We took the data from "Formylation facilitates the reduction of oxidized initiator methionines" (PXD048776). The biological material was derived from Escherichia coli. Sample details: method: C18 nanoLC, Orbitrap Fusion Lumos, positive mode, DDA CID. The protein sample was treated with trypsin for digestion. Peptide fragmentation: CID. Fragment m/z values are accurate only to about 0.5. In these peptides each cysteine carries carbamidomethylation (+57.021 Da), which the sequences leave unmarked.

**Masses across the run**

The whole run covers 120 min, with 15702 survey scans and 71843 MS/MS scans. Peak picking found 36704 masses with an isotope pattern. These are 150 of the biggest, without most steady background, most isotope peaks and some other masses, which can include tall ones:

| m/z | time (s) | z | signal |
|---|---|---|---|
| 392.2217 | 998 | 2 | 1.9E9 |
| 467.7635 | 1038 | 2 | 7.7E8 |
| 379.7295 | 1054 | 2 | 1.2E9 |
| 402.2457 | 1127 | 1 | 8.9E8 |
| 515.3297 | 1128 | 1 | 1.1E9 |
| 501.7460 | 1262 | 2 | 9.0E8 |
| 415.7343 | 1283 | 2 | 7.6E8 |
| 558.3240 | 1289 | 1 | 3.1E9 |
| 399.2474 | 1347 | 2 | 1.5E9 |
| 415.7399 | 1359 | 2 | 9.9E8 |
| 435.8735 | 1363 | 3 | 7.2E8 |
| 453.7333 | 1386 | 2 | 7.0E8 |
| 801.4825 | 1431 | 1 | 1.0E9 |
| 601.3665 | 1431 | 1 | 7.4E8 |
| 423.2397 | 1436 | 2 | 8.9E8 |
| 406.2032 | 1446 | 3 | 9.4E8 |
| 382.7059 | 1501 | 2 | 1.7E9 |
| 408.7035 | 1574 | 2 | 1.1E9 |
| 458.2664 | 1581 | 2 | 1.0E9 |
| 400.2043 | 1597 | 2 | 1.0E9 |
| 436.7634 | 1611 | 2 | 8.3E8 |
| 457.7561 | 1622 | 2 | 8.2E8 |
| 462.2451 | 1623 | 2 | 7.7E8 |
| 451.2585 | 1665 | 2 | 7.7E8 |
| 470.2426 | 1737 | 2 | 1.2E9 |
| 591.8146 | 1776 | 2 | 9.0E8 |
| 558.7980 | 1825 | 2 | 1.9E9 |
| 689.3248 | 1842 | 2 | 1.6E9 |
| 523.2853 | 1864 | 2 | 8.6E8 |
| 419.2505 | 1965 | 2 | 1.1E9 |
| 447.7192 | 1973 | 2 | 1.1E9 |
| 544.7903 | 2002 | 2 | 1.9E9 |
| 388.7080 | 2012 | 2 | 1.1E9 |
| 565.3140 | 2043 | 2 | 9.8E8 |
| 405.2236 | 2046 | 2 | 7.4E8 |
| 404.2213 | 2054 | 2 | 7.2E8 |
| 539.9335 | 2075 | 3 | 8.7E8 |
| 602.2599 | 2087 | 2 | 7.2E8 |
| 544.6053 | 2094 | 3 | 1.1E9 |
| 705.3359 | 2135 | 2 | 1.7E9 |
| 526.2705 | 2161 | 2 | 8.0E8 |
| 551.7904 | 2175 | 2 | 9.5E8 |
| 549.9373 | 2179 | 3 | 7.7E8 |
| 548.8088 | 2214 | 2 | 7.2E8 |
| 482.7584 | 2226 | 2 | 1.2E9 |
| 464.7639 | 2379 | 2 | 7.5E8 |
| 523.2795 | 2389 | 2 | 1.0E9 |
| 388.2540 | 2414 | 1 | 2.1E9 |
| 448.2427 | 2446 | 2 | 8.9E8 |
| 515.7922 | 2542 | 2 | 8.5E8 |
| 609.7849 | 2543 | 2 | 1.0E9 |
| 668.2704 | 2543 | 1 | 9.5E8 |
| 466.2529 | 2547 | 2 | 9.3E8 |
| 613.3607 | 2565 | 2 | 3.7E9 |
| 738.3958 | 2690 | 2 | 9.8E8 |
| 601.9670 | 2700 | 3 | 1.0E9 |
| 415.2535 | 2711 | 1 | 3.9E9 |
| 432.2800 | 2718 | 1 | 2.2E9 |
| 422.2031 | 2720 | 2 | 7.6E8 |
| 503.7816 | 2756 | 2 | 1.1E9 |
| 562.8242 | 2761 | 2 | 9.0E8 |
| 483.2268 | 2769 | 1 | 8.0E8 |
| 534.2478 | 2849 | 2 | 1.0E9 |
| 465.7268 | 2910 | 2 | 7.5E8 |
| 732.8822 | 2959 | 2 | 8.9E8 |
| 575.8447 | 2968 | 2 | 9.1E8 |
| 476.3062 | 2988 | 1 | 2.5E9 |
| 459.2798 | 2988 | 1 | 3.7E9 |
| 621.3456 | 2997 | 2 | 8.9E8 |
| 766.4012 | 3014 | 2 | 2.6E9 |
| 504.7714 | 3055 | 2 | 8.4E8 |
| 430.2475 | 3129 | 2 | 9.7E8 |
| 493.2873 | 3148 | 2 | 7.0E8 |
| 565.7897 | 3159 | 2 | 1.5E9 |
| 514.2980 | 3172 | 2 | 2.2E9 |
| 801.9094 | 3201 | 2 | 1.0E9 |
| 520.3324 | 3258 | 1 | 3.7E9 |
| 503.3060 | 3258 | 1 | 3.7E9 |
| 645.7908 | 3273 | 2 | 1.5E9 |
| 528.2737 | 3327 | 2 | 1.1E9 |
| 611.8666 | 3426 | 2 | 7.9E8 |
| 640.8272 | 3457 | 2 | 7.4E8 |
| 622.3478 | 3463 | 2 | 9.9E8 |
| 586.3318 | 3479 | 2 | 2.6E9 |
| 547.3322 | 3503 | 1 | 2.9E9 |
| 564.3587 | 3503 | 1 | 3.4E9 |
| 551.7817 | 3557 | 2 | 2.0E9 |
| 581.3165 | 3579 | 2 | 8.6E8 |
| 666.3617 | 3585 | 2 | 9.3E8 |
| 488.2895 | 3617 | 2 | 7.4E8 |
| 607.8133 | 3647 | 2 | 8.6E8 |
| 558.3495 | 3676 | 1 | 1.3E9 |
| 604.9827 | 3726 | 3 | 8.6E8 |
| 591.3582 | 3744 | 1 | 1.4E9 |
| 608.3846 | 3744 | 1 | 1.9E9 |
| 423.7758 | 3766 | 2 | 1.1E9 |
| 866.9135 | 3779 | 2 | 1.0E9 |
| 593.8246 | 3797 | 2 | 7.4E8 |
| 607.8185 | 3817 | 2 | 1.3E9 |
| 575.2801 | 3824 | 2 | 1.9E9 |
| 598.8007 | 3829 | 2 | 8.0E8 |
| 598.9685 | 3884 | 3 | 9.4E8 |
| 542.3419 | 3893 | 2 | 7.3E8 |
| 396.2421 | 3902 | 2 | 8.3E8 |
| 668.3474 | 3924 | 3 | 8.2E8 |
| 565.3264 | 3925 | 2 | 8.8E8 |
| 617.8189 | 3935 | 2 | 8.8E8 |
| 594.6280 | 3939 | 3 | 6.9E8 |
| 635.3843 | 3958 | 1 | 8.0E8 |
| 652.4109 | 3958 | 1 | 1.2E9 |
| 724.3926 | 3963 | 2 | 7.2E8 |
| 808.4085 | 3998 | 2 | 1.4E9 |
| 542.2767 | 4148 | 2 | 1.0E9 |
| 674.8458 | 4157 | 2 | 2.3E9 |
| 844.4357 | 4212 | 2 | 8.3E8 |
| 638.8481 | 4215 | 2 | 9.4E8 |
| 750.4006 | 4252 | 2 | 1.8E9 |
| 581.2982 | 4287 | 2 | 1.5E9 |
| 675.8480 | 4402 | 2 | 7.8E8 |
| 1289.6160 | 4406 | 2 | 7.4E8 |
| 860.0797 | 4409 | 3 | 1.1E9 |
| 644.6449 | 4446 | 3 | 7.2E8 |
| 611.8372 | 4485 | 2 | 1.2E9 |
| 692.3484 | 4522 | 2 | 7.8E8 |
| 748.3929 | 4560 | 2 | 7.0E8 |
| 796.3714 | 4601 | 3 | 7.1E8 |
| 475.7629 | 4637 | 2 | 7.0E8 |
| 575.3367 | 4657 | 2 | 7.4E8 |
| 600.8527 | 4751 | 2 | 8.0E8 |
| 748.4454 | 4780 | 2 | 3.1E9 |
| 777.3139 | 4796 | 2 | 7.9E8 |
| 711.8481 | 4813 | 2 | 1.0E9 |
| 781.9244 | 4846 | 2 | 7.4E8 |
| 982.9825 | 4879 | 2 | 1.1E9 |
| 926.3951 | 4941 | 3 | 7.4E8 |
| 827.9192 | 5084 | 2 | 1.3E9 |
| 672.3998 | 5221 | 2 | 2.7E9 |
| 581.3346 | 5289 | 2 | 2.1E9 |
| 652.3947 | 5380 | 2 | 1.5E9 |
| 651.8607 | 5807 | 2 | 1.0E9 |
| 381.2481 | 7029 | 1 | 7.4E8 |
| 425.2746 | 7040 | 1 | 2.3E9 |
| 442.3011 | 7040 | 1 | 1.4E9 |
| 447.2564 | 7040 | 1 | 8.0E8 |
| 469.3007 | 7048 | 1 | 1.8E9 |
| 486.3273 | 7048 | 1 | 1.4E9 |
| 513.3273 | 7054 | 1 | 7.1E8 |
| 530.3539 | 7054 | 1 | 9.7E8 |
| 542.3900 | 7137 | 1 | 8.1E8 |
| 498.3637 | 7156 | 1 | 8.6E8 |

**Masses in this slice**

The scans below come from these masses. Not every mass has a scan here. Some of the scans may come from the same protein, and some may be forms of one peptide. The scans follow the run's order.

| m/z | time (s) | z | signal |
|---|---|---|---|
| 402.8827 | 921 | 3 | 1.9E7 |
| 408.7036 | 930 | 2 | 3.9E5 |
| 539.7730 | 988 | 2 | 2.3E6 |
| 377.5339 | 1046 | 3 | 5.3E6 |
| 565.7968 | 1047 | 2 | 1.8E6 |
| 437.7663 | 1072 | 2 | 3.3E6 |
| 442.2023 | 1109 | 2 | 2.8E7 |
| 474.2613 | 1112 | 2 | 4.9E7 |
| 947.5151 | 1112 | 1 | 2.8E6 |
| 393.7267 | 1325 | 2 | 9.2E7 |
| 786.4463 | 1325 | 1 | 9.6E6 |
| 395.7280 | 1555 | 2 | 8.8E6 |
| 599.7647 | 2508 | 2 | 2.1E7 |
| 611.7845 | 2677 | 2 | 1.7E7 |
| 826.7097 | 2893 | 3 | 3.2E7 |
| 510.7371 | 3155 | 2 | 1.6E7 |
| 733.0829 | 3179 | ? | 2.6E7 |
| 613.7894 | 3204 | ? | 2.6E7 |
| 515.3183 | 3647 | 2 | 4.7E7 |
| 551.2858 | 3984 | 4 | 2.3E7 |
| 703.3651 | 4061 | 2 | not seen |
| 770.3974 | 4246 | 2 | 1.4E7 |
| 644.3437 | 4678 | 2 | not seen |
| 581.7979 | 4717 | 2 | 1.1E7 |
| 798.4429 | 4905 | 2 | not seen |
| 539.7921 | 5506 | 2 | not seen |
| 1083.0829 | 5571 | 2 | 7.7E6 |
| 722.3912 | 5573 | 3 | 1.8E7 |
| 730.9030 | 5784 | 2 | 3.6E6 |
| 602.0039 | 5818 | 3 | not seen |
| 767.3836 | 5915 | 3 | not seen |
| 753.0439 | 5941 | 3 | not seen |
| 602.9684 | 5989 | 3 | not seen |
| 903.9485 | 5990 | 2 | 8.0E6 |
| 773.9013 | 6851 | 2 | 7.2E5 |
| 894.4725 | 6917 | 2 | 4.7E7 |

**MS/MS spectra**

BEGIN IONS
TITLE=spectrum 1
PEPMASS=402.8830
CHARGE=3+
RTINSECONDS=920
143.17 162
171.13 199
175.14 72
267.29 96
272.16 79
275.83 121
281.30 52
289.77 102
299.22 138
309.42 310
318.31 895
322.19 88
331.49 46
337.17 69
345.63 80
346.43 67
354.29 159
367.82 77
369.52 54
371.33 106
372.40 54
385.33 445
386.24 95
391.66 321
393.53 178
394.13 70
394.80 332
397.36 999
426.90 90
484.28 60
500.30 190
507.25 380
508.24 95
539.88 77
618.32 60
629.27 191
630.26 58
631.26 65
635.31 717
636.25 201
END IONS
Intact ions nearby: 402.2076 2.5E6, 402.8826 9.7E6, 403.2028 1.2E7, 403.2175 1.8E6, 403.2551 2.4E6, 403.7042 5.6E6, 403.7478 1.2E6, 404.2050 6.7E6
Shortlist: {"KAHQIENNPR": "99%"}
Source protein: Pyridoxine/pyridoxamine 5'-phosphate oxidase (pdxH, Q8X647)
Peaks accounted for: y1 (175.14) | y2 (272.16) | y4 (500.30) | y5 (629.27) | y9^2 (539.88) | b3 (337.17) | b5^2 (289.77) | b6^2 (354.29) | y7-H2O^2 (426.90) | a3 (309.42) | y5 13C (630.26)

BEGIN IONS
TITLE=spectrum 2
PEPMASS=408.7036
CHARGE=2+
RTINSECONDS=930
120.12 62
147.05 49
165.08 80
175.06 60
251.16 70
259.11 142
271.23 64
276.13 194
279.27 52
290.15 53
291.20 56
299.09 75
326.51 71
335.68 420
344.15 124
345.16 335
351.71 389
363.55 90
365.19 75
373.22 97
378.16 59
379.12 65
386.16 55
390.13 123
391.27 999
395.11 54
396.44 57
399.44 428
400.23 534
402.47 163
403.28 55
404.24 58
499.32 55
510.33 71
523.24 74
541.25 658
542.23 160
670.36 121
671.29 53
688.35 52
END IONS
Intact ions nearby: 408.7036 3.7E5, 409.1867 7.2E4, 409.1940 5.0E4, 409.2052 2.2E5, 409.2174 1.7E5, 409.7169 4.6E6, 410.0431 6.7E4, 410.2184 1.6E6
Shortlist: {"FQHAADK": "80%", "M[Oxidation]QHSLGK": "5%"}
More than one sequence is compatible with the scan.
Source protein: PTS system mannose-specific EIIC component (manY, P69803), if the peptide is right
Fragments explained for the first candidate: y1 (147.05) | y4 (404.24) | y5 (541.25) | y5^2 (271.23) | b2 (276.13) | b6 (670.36) | y4-H2O (386.16) | y5-H2O (523.24) | b2-NH3 (259.11) | b3-H2O (395.11) | p-H2O^2 (399.44) | y5 13C (542.23) | b6 13C (671.29)

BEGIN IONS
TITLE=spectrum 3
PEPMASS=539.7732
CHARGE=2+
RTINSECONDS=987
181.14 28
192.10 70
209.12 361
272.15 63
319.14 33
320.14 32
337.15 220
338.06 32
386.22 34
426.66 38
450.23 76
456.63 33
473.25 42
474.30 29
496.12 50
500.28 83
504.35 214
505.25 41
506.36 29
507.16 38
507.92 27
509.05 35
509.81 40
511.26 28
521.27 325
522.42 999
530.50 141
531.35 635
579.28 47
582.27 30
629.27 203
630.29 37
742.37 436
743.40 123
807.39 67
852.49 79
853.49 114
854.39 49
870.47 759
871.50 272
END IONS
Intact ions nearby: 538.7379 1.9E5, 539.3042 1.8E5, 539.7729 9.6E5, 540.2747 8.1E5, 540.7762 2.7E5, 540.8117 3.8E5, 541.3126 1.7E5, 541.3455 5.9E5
Against scan 1, the neutral mass is about 128.10 Da lighter. Recurring here: scan 1's y2, y4 and y5. Shifted by that mass: scan 1's b3 to 209.12 (b2 here).
Shortlist: {"AHQIENNPR": "99%"}
Source protein: Pyridoxine/pyridoxamine 5'-phosphate oxidase (pdxH, Q8X647)
Peaks accounted for: y2 (272.15) | y3 (386.22) | y4 (500.28) | y5 (629.27) | y6 (742.37) | y7 (870.47) | y8^2 (504.35) | b2 (209.12) | b3 (337.15) | b4 (450.23) | b5 (579.28) | b7 (807.39) | y7-H2O (852.49) | y7-NH3 (853.49) | b2-NH3 (192.10) | b3-H2O (319.14) | a2 (181.14) | p-H2O^2 (530.50) | y5 13C (630.29) | y6 13C (743.40) | y7-NH3 13C (854.39) | y7 13C (871.50)

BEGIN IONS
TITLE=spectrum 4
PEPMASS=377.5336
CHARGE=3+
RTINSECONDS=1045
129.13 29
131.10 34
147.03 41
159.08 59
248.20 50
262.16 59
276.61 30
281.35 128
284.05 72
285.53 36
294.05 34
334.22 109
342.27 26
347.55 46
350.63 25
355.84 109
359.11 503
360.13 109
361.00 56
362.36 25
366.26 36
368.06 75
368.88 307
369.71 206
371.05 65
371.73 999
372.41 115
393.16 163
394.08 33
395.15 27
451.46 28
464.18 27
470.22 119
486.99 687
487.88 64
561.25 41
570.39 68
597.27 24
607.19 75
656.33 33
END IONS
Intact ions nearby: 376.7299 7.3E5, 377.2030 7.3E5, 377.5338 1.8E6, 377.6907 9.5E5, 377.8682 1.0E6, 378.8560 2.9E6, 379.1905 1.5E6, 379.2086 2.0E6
Shortlist: {"GTAKPDPAVM[Oxidation]K": "99%"}
Source protein: Multidrug resistance protein MdtK (mdtK, P58164)
Peaks accounted for: y1 (147.03) | y2 (294.05) | y3 (393.16) | y4 (464.18) | y5 (561.25) | y5^2 (281.35) | y9^2 (486.99) | b2 (159.08) | b6 (570.39) | b7^2 (334.22) | a2 (131.10) | p-H2O^3 (371.73) | y3 13C (394.08)

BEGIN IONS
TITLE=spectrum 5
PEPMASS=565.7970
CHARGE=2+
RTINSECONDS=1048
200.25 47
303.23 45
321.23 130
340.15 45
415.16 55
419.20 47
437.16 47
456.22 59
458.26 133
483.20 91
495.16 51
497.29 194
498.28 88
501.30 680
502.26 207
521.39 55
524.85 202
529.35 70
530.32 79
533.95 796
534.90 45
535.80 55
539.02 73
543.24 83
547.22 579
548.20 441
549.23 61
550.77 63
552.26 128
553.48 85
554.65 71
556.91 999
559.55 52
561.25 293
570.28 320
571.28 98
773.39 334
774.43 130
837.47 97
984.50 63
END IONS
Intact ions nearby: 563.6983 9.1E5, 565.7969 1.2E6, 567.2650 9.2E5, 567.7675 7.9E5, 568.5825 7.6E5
Shortlist: {"GTAKPDPAVM[Oxidation]K": "90%"}
Source protein: Multidrug resistance protein MdtK (mdtK, P58164)
Peaks accounted for: y5 (561.25) | y7 (773.39) | b6 (570.28) | b9 (837.47) | b10 (984.50) | y5-H2O (543.24) | b4-H2O (340.15) | b5-H2O (437.16) | b6-H2O (552.26) | p-H2O^2 (556.91) | b6 13C (571.28) | y7 13C (774.43)

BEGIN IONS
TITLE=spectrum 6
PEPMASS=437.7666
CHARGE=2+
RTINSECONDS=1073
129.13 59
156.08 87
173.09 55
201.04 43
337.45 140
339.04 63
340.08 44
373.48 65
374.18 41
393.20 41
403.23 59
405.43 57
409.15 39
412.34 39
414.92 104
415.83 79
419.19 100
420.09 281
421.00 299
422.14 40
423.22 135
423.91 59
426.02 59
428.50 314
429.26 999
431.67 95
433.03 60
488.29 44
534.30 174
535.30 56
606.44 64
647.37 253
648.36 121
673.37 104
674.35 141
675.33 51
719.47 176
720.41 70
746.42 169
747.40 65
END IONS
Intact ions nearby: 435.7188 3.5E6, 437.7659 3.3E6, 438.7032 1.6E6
Shortlist: {"KVIGHLAH": "99%"}
Source protein: ATP synthase gamma chain (atpG, P0ABA8)
Peaks accounted for: y1 (156.08) | y5 (534.30) | y6 (647.37) | y7 (746.42) | b5 (535.30) | b7 (719.47) | p-H2O^2 (429.26) | b7 13C (720.41) | y7 13C (747.40)

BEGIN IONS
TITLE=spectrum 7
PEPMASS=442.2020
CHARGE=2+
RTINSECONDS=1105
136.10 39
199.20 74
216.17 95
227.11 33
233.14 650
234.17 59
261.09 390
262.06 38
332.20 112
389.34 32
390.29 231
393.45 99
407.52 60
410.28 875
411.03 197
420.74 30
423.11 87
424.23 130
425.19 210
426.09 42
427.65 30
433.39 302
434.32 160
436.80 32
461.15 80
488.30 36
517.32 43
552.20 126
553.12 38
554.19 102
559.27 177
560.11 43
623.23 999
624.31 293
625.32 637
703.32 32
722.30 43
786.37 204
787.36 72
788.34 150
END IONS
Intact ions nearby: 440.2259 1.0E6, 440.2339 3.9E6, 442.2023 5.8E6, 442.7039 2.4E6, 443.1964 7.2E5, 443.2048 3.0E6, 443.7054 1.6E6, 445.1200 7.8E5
Shortlist: {"PYAETM[Oxidation]R": "98%"}
Source protein: ATP synthase gamma chain (atpG, P0ABA8)
Peaks accounted for: y3 (423.11) | y4 (552.20) | y5 (623.23) | y6 (786.37) | b2 (261.09) | b3 (332.20) | b4 (461.15) | a2 (233.14) | p-H2O^2 (433.39) | Y immonium (136.10) | y4 13C (553.12) | y5 13C (624.31) | y6 13C (787.36)

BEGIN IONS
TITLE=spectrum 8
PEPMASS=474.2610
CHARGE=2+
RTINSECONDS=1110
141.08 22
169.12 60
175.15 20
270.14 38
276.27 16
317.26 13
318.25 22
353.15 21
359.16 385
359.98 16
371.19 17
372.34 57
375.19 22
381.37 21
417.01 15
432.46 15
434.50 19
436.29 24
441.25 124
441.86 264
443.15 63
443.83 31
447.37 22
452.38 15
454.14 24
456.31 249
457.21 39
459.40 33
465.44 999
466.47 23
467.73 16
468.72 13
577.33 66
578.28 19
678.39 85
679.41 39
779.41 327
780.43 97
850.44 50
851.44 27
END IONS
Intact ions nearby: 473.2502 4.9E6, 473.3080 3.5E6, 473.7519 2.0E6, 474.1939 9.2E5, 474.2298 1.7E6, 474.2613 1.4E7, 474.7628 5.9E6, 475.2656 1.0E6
Shortlist: {"PATTTTVTR": "99%"}
Source protein: UPF0441 protein YgiB (ygiB, Q8XBP4)
Peaks accounted for: y1 (175.15) | y3 (375.19) | y5 (577.33) | y6 (678.39) | y7 (779.41) | y8 (850.44) | b2 (169.12) | b3 (270.14) | b4 (371.19) | b4-H2O (353.15) | b5-H2O (454.14) | a2 (141.08) | p-H2O^2 (465.44) | y5 13C (578.28) | y6 13C (679.41) | y7 13C (780.43) | y8 13C (851.44)

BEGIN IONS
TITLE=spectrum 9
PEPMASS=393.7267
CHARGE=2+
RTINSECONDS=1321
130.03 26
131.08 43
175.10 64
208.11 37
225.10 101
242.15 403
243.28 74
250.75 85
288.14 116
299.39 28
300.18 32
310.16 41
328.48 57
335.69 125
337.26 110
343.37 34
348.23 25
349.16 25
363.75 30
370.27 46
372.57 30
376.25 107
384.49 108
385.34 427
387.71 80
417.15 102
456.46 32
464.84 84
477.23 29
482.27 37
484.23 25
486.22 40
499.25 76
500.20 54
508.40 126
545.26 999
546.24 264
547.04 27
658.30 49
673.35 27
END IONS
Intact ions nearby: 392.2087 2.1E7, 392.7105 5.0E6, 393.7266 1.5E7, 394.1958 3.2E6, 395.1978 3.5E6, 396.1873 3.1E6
Shortlist: {"[Acetyl]-AGAKEIR": "99%"}
Source protein: ATP synthase gamma chain (atpG, P0ABA8)
Peaks accounted for: y1 (175.10) | y2 (288.14) | y3 (417.15) | y4 (545.26) | y6 (673.35) | y6^2 (337.26) | b3 (242.15) | b4 (370.27) | b5 (499.25) | b3-NH3 (225.10) | b5-NH3 (482.27) | p-H2O^2 (384.49) | y4 13C (546.24)

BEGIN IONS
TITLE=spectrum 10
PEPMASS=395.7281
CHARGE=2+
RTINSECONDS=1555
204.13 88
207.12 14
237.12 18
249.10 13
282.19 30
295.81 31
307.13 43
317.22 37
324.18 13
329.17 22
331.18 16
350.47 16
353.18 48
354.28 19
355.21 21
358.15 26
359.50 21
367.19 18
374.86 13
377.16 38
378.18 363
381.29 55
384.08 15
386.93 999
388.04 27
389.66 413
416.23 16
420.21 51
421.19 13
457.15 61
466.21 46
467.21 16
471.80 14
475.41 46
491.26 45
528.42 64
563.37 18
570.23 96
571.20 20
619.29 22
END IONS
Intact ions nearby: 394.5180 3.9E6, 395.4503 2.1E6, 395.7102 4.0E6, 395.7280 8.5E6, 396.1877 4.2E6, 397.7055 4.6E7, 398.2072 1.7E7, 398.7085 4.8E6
Shortlist: {"QVM[Oxidation]VIGK": "90%"}
Source protein: Pyridoxine/pyridoxamine 5'-phosphate oxidase (pdxH, Q8X647)
Peaks accounted for: y2 (204.13) | y3 (317.22) | y5^2 (282.19) | b3-NH3 (358.15) | b4-NH3 (457.15) | b5-NH3 (570.23) | p-H2O^2 (386.93) | b5-NH3 13C (571.20)

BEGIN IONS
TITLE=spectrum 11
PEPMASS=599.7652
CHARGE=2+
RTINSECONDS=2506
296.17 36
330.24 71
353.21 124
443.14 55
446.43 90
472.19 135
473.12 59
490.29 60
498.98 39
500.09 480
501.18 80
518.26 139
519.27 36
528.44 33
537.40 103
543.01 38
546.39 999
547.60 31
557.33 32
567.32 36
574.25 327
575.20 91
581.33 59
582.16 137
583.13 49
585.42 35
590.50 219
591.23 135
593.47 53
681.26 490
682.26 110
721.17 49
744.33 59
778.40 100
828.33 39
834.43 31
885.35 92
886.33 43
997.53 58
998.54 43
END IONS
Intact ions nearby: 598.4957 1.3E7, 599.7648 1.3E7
Shortlist: {"EALGFPM[Dioxidation]CNK": "85%"}
Source protein: Glycine--tRNA ligase alpha subunit (glyQ, P00960)
Peaks accounted for: y5 (681.26) | y6 (828.33) | y7 (885.35) | y7^2 (443.14) | y8^2 (500.09) | b5 (518.26) | b7 (778.40) | y4-NH3 (567.32) | b3-H2O (296.17) | b4-H2O (353.21) | a5 (490.29) | b5 13C (519.27) | y5 13C (682.26) | y7 13C (886.33)

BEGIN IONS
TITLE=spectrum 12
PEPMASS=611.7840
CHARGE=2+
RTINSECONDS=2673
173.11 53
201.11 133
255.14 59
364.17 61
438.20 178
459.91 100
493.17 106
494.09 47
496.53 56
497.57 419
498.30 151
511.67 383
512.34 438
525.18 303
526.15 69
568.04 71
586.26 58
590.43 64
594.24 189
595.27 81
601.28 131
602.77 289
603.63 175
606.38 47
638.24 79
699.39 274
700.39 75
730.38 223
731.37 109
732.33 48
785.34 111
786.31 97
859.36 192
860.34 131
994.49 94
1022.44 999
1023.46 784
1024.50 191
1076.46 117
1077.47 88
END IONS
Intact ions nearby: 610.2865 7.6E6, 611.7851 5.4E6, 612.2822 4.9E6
Shortlist: {"SIYEEYYQK": "99%"}
Source protein: Spermidine/putrescine-binding periplasmic protein (potD, P0AFK9)
Peaks accounted for: y3 (438.20) | y4 (601.28) | y5 (730.38) | y6 (859.36) | y7 (1022.44) | y7^2 (511.67) | b2 (201.11) | b3 (364.17) | b4 (493.17) | b6 (785.34) | b8 (1076.46) | a2 (173.11) | a5 (594.24) | p-H2O^2 (602.77) | b4 13C (494.09) | y5 13C (731.37) | y6 13C (860.34) | y7 13C (1023.46) | b8 13C (1077.47)

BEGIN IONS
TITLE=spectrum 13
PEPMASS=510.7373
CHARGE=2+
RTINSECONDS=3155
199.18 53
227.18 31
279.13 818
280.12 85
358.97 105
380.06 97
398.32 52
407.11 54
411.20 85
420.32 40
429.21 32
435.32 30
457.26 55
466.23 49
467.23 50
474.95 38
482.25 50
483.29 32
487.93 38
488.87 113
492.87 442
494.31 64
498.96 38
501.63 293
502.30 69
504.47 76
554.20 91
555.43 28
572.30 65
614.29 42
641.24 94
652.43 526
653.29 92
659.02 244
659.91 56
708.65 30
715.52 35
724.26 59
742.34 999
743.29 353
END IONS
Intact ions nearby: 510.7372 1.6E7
Shortlist: {"KYDFSTPY": "99%"}
Source protein: L-cystine-binding protein TcyJ (tcyJ, P0AEM9)
Peaks accounted for: y2 (279.13) | y3 (380.06) | y4 (467.23) | y5 (614.29) | b3 (407.11) | b4 (554.20) | b5 (641.24) | b6 (742.34) | b6-H2O (724.26) | p-H2O^2 (501.63) | b6 13C (743.29)

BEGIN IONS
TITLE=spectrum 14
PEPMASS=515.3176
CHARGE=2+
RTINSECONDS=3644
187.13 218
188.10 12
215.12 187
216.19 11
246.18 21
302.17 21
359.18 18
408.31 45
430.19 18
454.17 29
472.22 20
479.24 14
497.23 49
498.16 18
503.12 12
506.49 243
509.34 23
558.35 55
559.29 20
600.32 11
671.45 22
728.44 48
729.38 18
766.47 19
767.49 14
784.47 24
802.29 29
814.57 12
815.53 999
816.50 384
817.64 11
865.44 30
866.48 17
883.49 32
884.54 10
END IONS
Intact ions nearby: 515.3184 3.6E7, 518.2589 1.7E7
Shortlist: {"TISGIQALVK": "99%"}
Source protein: L-cystine-binding protein TcyJ (tcyJ, P0AEM9)
Peaks accounted for: y2 (246.18) | y5 (558.35) | y7 (728.44) | y8 (815.53) | y8^2 (408.31) | b2 (215.12) | b3 (302.17) | b5 (472.22) | b6 (600.32) | b8 (784.47) | b9 (883.49) | b5-H2O (454.17) | b8-H2O (766.47) | b9-H2O (865.44) | a2 (187.13) | p-H2O^2 (506.49) | y5 13C (559.29) | y7 13C (729.38) | y8 13C (816.50) | b9 13C (884.54)

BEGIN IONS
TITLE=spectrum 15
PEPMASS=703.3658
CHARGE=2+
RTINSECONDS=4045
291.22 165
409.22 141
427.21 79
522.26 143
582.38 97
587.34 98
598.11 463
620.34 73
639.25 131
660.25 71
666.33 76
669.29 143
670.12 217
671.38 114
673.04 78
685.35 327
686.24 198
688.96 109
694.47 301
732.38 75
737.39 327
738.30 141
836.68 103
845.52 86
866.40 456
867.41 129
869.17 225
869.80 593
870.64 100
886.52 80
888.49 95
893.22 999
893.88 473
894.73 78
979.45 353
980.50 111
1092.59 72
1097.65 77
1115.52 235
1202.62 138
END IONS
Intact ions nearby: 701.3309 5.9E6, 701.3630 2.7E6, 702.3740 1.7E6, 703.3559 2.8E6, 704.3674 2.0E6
Shortlist: {"ELALLEGM[Oxidation]EISGK": "99%"}
Source protein: Protein YdgA (ydgA, P77804)
Peaks accounted for: y3 (291.22) | y7 (737.39) | y8 (866.40) | y9 (979.45) | y10 (1092.59) | y11^2 (582.38) | b4 (427.21) | b6 (669.29) | b10 (1115.52) | b11 (1202.62) | b4-H2O (409.22) | b5-H2O (522.26) | b10-H2O (1097.65) | p-H2O^2 (694.47) | y7 13C (738.30) | y8 13C (867.41) | y9 13C (980.50)

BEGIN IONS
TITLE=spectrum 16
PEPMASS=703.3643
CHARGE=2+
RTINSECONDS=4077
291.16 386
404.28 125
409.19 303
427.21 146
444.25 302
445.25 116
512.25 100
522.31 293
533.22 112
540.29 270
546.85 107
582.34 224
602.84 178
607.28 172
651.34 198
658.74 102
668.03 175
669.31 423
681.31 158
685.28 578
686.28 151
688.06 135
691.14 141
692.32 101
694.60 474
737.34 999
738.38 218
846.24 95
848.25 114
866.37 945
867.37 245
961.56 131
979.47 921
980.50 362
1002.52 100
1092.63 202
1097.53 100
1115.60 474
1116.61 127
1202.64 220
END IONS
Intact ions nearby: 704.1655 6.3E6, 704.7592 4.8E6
Same precursor as scan 15. The peaks in common include that scan's b10, b11, y3, y7, y8, y9, y10 and y11^2.
Shortlist: {"ELALLEGM[Oxidation]EISGK": "99%"}
Source protein: Protein YdgA (ydgA, P77804)
Peaks accounted for: y3 (291.16) | y4 (404.28) | y5 (533.22) | y7 (737.34) | y8 (866.37) | y9 (979.47) | y10 (1092.63) | y10^2 (546.85) | y11^2 (582.34) | b4 (427.21) | b5 (540.29) | b6 (669.31) | b9 (1002.52) | b10 (1115.60) | b11 (1202.64) | b4-H2O (409.19) | b5-H2O (522.31) | b6-H2O (651.34) | b10-H2O (1097.53) | a5 (512.25) | p-H2O^2 (694.60) | y7 13C (738.38) | y8 13C (867.37) | y9 13C (980.50) | b10 13C (1116.61)

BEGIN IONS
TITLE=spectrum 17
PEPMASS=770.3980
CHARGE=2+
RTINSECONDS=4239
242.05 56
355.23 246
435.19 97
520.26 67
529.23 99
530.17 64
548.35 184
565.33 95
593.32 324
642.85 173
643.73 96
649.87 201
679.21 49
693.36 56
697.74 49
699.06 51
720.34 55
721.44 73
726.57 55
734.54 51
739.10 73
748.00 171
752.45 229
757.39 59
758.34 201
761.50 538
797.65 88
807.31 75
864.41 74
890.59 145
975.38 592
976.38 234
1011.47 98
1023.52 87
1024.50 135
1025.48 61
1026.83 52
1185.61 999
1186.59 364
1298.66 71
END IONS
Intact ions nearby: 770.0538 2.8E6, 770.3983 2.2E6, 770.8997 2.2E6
Shortlist: {"QLLPLPASDDDDLK": "90%"}
Source protein: ATP synthase gamma chain (atpG, P0ABA8)
Peaks accounted for: y6 (720.34) | y7 (807.31) | y9 (975.38) | y11 (1185.61) | y11^2 (593.32) | y12 (1298.66) | y12^2 (649.87) | b2 (242.05) | b3 (355.23) | b5 (565.33) | b4-NH3 (435.19) | b5-NH3 (548.35) | p-H2O^2 (761.50) | y9 13C (976.38) | y11 13C (1186.59)

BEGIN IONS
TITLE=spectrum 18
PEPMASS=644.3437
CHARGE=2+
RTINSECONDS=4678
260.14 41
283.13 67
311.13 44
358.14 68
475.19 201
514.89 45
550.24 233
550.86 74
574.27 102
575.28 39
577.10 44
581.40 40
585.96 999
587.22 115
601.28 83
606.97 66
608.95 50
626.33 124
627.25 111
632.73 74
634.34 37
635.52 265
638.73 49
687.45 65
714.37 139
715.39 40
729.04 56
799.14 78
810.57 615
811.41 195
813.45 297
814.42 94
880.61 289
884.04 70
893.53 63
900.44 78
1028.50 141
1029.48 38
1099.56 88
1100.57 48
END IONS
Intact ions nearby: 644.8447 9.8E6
Shortlist: {"QELTEIVSGAAAV": "99%"}
Source protein: ATP synthase gamma chain (atpG, P0ABA8)
Peaks accounted for: y3 (260.14) | y6 (475.19) | y7 (574.27) | y8 (687.45) | b5 (601.28) | b6 (714.37) | b7 (813.45) | b8 (900.44) | b10 (1028.50) | b11 (1099.56) | p-H2O^2 (635.52) | y7 13C (575.28) | b6 13C (715.39) | b7 13C (814.42) | b10 13C (1029.48) | b11 13C (1100.57)

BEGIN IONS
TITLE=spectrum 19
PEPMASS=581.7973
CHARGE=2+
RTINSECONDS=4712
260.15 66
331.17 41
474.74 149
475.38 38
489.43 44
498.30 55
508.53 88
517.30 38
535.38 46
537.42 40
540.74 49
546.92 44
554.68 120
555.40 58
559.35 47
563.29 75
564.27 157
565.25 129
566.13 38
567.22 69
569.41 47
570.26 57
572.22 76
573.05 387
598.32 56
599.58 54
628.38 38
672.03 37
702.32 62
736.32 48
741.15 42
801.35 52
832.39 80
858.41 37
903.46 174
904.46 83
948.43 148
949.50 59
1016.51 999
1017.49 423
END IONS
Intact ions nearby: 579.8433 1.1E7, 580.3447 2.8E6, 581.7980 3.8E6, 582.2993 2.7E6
Shortlist: {"DVFVHFSAIQ": "99%"}
Source protein: Cold shock-like protein CspE (cspE, P0A974) (or a close relative)
Peaks accounted for: y2 (260.15) | y3 (331.17) | y5 (565.25) | y6 (702.32) | y7 (801.35) | y8 (948.43) | y8^2 (474.74) | b5 (598.32) | b7 (832.39) | b8 (903.46) | b9 (1016.51) | a5 (570.26) | p-H2O^2 (573.05) | y5 13C (566.13) | b8 13C (904.46) | y8 13C (949.50) | b9 13C (1017.49)

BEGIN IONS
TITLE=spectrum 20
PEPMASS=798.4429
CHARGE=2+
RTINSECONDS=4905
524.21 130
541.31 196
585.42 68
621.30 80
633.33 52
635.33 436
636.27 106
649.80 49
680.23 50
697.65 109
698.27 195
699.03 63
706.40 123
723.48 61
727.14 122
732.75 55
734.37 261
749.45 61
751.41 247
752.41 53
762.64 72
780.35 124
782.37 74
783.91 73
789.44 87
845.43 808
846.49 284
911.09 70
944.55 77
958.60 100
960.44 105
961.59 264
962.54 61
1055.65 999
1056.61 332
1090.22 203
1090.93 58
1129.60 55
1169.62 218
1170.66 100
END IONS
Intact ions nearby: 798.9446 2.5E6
Shortlist: {"LALENPLPLPAYER": "99%"}
Source protein: Glycine--tRNA ligase alpha subunit (glyQ, P00960)
Peaks accounted for: y5 (635.33) | y7 (845.43) | y8 (958.60) | y9 (1055.65) | y10 (1169.62) | y10^2 (585.42) | y11^2 (649.80) | y12^2 (706.40) | b5 (541.31) | b7 (751.41) | b9 (961.59) | b11 (1129.60) | b5-NH3 (524.21) | b6-NH3 (621.30) | b7-NH3 (734.37) | b9-NH3 (944.55) | a7 (723.48) | p-H2O^2 (789.44) | y5 13C (636.27) | b7 13C (752.41) | y7 13C (846.49) | b9 13C (962.54) | y9 13C (1056.61) | y10 13C (1170.66)

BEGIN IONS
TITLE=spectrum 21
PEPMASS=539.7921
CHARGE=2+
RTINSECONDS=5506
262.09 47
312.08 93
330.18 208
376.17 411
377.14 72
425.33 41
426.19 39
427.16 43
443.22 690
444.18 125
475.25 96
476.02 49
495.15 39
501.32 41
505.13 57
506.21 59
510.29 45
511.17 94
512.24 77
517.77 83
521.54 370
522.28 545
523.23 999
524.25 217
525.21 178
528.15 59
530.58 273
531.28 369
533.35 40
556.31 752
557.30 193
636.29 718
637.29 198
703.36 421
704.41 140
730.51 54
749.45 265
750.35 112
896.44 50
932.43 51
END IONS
Shortlist: {"[Acetyl]-SSLLLFNDK": "99%"}
Source protein: Pyridoxine/pyridoxal/pyridoxamine kinase (pdxK, P40191)
Peaks accounted for: y2 (262.09) | y3 (376.17) | y4 (523.23) | y5 (636.29) | y6 (749.45) | y8^2 (475.25) | b3 (330.18) | b4 (443.22) | b5 (556.31) | b6 (703.36) | b8 (932.43) | y4-H2O (505.13) | y4-NH3 (506.21) | b3-H2O (312.08) | b4-H2O (425.33) | p-H2O^2 (530.58) | y3 13C (377.14) | b4 13C (444.18) | y4 13C (524.25) | b5 13C (557.30) | y5 13C (637.29) | b6 13C (704.41) | y6 13C (750.35)

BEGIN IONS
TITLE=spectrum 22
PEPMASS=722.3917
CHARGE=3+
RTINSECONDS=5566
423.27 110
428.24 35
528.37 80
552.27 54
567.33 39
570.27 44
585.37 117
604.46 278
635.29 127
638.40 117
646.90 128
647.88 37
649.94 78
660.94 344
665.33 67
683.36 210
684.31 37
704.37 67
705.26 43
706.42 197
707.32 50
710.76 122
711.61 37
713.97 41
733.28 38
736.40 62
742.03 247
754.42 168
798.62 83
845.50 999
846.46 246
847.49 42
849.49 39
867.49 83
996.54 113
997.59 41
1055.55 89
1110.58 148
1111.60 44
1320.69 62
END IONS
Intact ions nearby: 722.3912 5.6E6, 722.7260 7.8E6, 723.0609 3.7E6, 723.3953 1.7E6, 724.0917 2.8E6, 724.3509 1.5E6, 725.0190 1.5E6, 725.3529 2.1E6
Relative to scan 20, this peptide measures about 569.28 Da heavier. The peaks in common include scan 20's y5, y7, y9, y10^2, y11^2 and y12^2. Shifted by that mass: that scan's b5 to 1110.58 (b10 here), b7 to 1320.69 (b12 here).
Shortlist: {"EAQQLLALENPLPLPAYER": "90%"}
Source protein: Glycine--tRNA ligase alpha subunit (glyQ, P00960)
Peaks accounted for: y5 (635.29) | y7 (845.50) | y7^2 (423.27) | y9 (1055.55) | y9^2 (528.37) | y10^2 (585.37) | y11^2 (649.94) | y12^2 (706.42) | y13^2 (742.03) | y14^2 (798.62) | b5 (570.27) | b6 (683.36) | b7 (754.42) | b8 (867.49) | b9 (996.54) | b10 (1110.58) | b11^2 (604.46) | b12 (1320.69) | b12^2 (660.94) | b5-H2O (552.27) | b6-H2O (665.33) | b7-H2O (736.40) | b8-H2O (849.49) | b6 13C (684.31) | y7 13C (846.46) | b9 13C (997.59) | b10 13C (1111.60)

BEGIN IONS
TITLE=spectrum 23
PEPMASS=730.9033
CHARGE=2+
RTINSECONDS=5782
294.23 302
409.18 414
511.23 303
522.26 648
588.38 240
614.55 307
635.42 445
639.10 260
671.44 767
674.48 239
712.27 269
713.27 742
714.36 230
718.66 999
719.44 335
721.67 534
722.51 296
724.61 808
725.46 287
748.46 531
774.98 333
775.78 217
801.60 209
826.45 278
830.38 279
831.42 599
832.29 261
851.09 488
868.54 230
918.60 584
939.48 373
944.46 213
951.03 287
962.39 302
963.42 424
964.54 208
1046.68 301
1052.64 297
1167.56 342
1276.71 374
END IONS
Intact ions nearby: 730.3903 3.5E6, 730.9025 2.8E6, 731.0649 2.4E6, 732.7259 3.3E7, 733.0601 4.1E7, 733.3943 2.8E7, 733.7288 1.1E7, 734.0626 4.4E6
Shortlist: {"IADDQGLLLLDFK": "99%"}
Source protein: Uncharacterized protein YjgR (yjgR, P39342)
Peaks accounted for: y2 (294.23) | y3 (409.18) | y4 (522.26) | y5 (635.42) | y6 (748.46) | y8 (918.60) | y9 (1046.68) | y11 (1276.71) | y11^2 (639.10) | y12^2 (674.48) | b7 (713.27) | b8 (826.45) | b9 (939.48) | b10 (1052.64) | b11 (1167.56) | p-H2O^2 (721.67) | b7 13C (714.36)

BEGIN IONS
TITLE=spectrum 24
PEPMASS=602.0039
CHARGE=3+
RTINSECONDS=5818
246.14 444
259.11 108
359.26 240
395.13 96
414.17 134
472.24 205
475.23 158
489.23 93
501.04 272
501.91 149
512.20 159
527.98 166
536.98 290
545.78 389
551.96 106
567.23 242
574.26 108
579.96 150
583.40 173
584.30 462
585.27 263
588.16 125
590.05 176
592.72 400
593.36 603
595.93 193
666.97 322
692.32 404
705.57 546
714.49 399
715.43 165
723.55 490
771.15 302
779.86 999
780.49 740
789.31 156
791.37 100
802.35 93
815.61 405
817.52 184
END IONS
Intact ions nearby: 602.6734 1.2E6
Shortlist: {"APHTPVDTASLLELLAR": "90%"}
Source protein: N-acetylmuramoyl-L-alanine amidase AmiD (amiD, P75820)
Peaks accounted for: y2 (246.14) | y3 (359.26) | y4 (472.24) | y6 (714.49) | b10^2 (489.23) | b11^2 (545.78) | b13^2 (666.97) | b14^2 (723.55) | b15^2 (779.86) | b16^2 (815.61) | y5-H2O (583.40) | b11-H2O^2 (536.98) | b15-H2O^2 (771.15) | y6 13C (715.43)

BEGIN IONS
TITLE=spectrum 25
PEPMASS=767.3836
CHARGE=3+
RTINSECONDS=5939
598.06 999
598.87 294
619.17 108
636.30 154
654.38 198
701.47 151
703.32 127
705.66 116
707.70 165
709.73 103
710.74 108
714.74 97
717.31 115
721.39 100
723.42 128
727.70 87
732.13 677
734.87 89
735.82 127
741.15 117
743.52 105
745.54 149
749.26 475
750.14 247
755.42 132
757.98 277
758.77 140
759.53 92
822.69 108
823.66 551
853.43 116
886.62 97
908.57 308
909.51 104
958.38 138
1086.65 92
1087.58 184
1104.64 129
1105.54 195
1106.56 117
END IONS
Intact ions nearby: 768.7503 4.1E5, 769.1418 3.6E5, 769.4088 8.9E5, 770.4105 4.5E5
Shortlist: {"GTLLVGLEGTYPPFSFQGDDGK via the M+2 peak": "60%"}
Source protein: L-cystine-binding protein TcyJ (tcyJ, P0AEM9), if the peptide is right
Peaks accounted for: y6 (619.17) | y8 (853.43) | y11^2 (598.06) | b7 (654.38) | b11 (1104.64) | b14^2 (723.42) | y7-NH3 or y14-H2O^2 (749.26)

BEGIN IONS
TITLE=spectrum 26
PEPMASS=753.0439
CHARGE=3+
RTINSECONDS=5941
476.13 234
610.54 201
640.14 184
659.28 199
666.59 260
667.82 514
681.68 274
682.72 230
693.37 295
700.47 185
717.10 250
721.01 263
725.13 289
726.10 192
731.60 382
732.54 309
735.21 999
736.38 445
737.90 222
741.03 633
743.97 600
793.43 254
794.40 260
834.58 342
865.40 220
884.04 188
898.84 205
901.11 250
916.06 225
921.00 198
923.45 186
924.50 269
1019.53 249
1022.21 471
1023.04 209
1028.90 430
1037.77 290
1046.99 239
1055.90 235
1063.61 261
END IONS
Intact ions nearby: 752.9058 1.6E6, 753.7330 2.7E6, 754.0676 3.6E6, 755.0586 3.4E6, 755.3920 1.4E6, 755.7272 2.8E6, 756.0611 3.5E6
Shortlist: no peptide assigned

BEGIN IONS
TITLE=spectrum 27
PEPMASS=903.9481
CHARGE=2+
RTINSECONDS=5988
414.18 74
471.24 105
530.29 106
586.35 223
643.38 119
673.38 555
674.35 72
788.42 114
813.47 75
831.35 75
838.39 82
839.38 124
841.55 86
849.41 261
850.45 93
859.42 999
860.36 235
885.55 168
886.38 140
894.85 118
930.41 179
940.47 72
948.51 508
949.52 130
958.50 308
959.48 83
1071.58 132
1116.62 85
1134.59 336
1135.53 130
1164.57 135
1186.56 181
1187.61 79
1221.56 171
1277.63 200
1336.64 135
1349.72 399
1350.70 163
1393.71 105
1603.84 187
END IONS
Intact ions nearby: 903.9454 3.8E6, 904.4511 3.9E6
Shortlist: {"GVDSVYDLVWSDGPLGK": "99%"}
Source protein: Glycine--tRNA ligase alpha subunit (glyQ, P00960)
Peaks accounted for: y4 (414.18) | y5 (471.24) | y6 (586.35) | y7 (673.38) | y8 (859.42) | y9 (958.50) | y10 (1071.58) | y11 (1186.56) | y12 (1349.72) | b8 (849.41) | b9 (948.51) | b10 (1134.59) | b11 (1221.56) | b12 (1336.64) | b13 (1393.71) | b15 (1603.84) | y9-H2O (940.47) | b8-H2O (831.35) | b9-H2O (930.41) | b10-H2O (1116.62) | p-H2O^2 (894.85) | y7 13C (674.35) | b8 13C (850.45) | y8 13C (860.36) | b9 13C (949.52) | y9 13C (959.48) | b10 13C (1135.53) | y11 13C (1187.61) | y12 13C (1350.70)

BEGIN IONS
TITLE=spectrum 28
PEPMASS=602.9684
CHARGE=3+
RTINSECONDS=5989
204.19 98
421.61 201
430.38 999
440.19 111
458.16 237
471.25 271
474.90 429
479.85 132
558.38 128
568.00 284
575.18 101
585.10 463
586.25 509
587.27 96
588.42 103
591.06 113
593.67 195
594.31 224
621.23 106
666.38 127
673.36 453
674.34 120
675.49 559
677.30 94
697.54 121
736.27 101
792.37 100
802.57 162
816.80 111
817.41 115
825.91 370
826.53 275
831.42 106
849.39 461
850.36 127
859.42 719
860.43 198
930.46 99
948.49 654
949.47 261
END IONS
Same neutral mass as scan 27, in a different charge state and at about the same time. The peaks in common include scan 27's b8, b9, y5, y6, y7 and y8.
Shortlist: {"GVDSVYDLVWSDGPLGK": "99%"}
Source protein: Glycine--tRNA ligase alpha subunit (glyQ, P00960)
Peaks accounted for: y2 (204.19) | y5 (471.25) | y6 (586.25) | y7 (673.36) | y8 (859.42) | y8^2 (430.38) | y9^2 (479.85) | y11^2 (594.31) | y12^2 (675.49) | y15^2 (825.91) | b5 (458.16) | b6 (621.23) | b7 (736.27) | b8 (849.39) | b9 (948.49) | b9^2 (474.90) | b10^2 (568.00) | b13^2 (697.54) | b15^2 (802.57) | y12-H2O^2 (666.38) | b5-H2O (440.19) | b9-H2O (930.46) | y6 13C (587.27) | y7 13C (674.34) | b8 13C (850.36) | y8 13C (860.43) | b9 13C (949.47)

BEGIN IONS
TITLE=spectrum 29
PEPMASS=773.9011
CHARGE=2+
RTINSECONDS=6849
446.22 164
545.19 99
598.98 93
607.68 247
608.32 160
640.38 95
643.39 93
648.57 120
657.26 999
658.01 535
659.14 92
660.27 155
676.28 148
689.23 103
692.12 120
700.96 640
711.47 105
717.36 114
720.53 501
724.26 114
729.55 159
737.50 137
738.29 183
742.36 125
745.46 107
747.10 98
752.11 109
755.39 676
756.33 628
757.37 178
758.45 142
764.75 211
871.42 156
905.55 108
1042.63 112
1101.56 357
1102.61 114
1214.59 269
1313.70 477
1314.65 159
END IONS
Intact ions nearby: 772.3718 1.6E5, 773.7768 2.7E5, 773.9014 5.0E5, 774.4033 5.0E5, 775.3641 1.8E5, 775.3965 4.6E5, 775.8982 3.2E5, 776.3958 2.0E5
Shortlist: {"QASITQELTEIVSGA": "90%"}
Source protein: ATP synthase gamma chain (atpG, P0ABA8)
Peaks accounted for: y5 (446.22) | y7 (676.28) | b8 (871.42) | b10 (1101.56) | b11 (1214.59) | b12 (1313.70) | p-H2O^2 (764.75) | b10 13C (1102.61) | b12 13C (1314.65)

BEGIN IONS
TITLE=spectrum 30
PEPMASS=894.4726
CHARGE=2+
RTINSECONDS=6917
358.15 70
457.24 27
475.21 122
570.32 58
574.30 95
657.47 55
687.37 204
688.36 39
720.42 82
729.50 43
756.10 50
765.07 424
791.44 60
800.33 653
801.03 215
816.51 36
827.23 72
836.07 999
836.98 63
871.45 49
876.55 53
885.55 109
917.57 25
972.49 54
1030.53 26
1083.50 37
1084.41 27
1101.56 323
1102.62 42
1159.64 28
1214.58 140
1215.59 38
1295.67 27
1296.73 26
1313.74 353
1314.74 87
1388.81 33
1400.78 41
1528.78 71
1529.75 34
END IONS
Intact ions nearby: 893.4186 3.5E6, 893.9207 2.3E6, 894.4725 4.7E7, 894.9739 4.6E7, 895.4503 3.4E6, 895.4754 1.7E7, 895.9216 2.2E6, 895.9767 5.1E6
Against scan 29, this peptide measures about 241.14 Da heavier. The peaks in common include scan 29's b8, b10, b11 and b12. Shifted by that mass: scan 29's y5 to 687.37 (y8 here), y7 to 917.57 (y10 here).
Shortlist: {"QASITQELTEIVSGAAAV": "99%"}
Source protein: ATP synthase gamma chain (atpG, P0ABA8)
Peaks accounted for: y6 (475.21) | y7 (574.30) | y8 (687.37) | y9 (816.51) | y10 (917.57) | y11 (1030.53) | y12 (1159.64) | y14 (1388.81) | b8 (871.45) | b9 (972.49) | b10 (1101.56) | b11 (1214.58) | b12 (1313.74) | b13 (1400.78) | b15 (1528.78) | y6-H2O (457.24) | b10-H2O (1083.50) | b12-H2O (1295.67) | p-H2O^2 (885.55) | y8 13C (688.36) | b10 13C (1102.62) | b11 13C (1215.59) | b12 13C (1314.74) | b15 13C (1529.75)

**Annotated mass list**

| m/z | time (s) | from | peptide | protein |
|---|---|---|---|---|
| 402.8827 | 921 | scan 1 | KAHQIENNPR | pdxH |
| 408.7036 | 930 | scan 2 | FQHAADK (uncertain) | manY, if the peptide is right |
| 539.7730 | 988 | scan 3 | AHQIENNPR | pdxH |
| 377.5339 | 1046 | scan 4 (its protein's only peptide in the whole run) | GTAKPDPAVM[Oxidation]K | mdtK (rests on one peptide) |
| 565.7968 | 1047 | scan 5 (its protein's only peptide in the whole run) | GTAKPDPAVM[Oxidation]K | mdtK (rests on one peptide) |
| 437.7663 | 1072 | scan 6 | KVIGHLAH | atpG |
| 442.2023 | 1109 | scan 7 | PYAETM[Oxidation]R | atpG |
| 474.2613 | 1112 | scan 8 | PATTTTVTR | ygiB |
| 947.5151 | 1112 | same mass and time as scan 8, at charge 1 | PATTTTVTR | ygiB |
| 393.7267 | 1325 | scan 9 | [Acetyl]-AGAKEIR | atpG |
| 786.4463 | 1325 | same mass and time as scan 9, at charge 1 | [Acetyl]-AGAKEIR | atpG |
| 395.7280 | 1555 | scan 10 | QVM[Oxidation]VIGK | pdxH |
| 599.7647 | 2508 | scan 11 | EALGFPM[Dioxidation]CNK | glyQ |
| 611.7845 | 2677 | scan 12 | SIYEEYYQK | potD |
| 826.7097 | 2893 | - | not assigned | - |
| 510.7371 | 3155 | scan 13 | KYDFSTPY | tcyJ |
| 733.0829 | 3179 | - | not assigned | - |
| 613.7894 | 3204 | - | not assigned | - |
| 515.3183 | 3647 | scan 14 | TISGIQALVK | tcyJ |
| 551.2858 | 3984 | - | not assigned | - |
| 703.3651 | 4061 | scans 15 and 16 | ELALLEGM[Oxidation]EISGK | ydgA |
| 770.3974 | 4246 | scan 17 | QLLPLPASDDDDLK | atpG |
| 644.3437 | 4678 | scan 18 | QELTEIVSGAAAV | atpG |
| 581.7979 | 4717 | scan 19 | DVFVHFSAIQ | cspE (or a close relative) |
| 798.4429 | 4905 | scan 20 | LALENPLPLPAYER | glyQ |
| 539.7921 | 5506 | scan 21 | [Acetyl]-SSLLLFNDK | pdxK |
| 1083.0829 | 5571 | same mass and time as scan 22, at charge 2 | EAQQLLALENPLPLPAYER | glyQ |
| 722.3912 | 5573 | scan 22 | EAQQLLALENPLPLPAYER | glyQ |
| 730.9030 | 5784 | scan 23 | IADDQGLLLLDFK | yjgR |
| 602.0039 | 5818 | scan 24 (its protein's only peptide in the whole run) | APHTPVDTASLLELLAR | amiD (rests on one peptide) |
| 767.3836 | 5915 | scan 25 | GTLLVGLEGTYPPFSFQGDDGK via the M+2 peak (uncertain) | tcyJ, if the peptide is right |
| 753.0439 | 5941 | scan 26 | not assigned | - |
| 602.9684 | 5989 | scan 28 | GVDSVYDLVWSDGPLGK | glyQ |
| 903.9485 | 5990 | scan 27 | GVDSVYDLVWSDGPLGK | glyQ |
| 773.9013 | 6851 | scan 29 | QASITQELTEIVSGA | atpG |
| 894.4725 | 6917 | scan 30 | QASITQELTEIVSGAAAV | atpG |

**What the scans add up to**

- Scans 1, 3 and 10: 3 peptides of Pyridoxine/pyridoxamine 5'-phosphate oxidase (pdxH, Q8X647). These scans cover residues 89-98 and 111-117 of its 218 residues.
- Scans 6, 7, 9, 17, 18, 29 and 30: 7 peptides of ATP synthase gamma chain (atpG, P0ABA8). These scans cover residues 2-8, 44-58, 187-200 and 270-287 of its 287 residues.
- Scans 11, 20, 22, 27 and 28: 4 peptides of Glycine--tRNA ligase alpha subunit (glyQ, P00960). These scans cover residues 176-192, 229-247 and 292-301 of its 303 residues.
- Scans 13 and 14: 2 peptides of L-cystine-binding protein TcyJ (tcyJ, P0AEM9). These scans cover residues 117-134 of its 266 residues. Scan 25 may belong here too.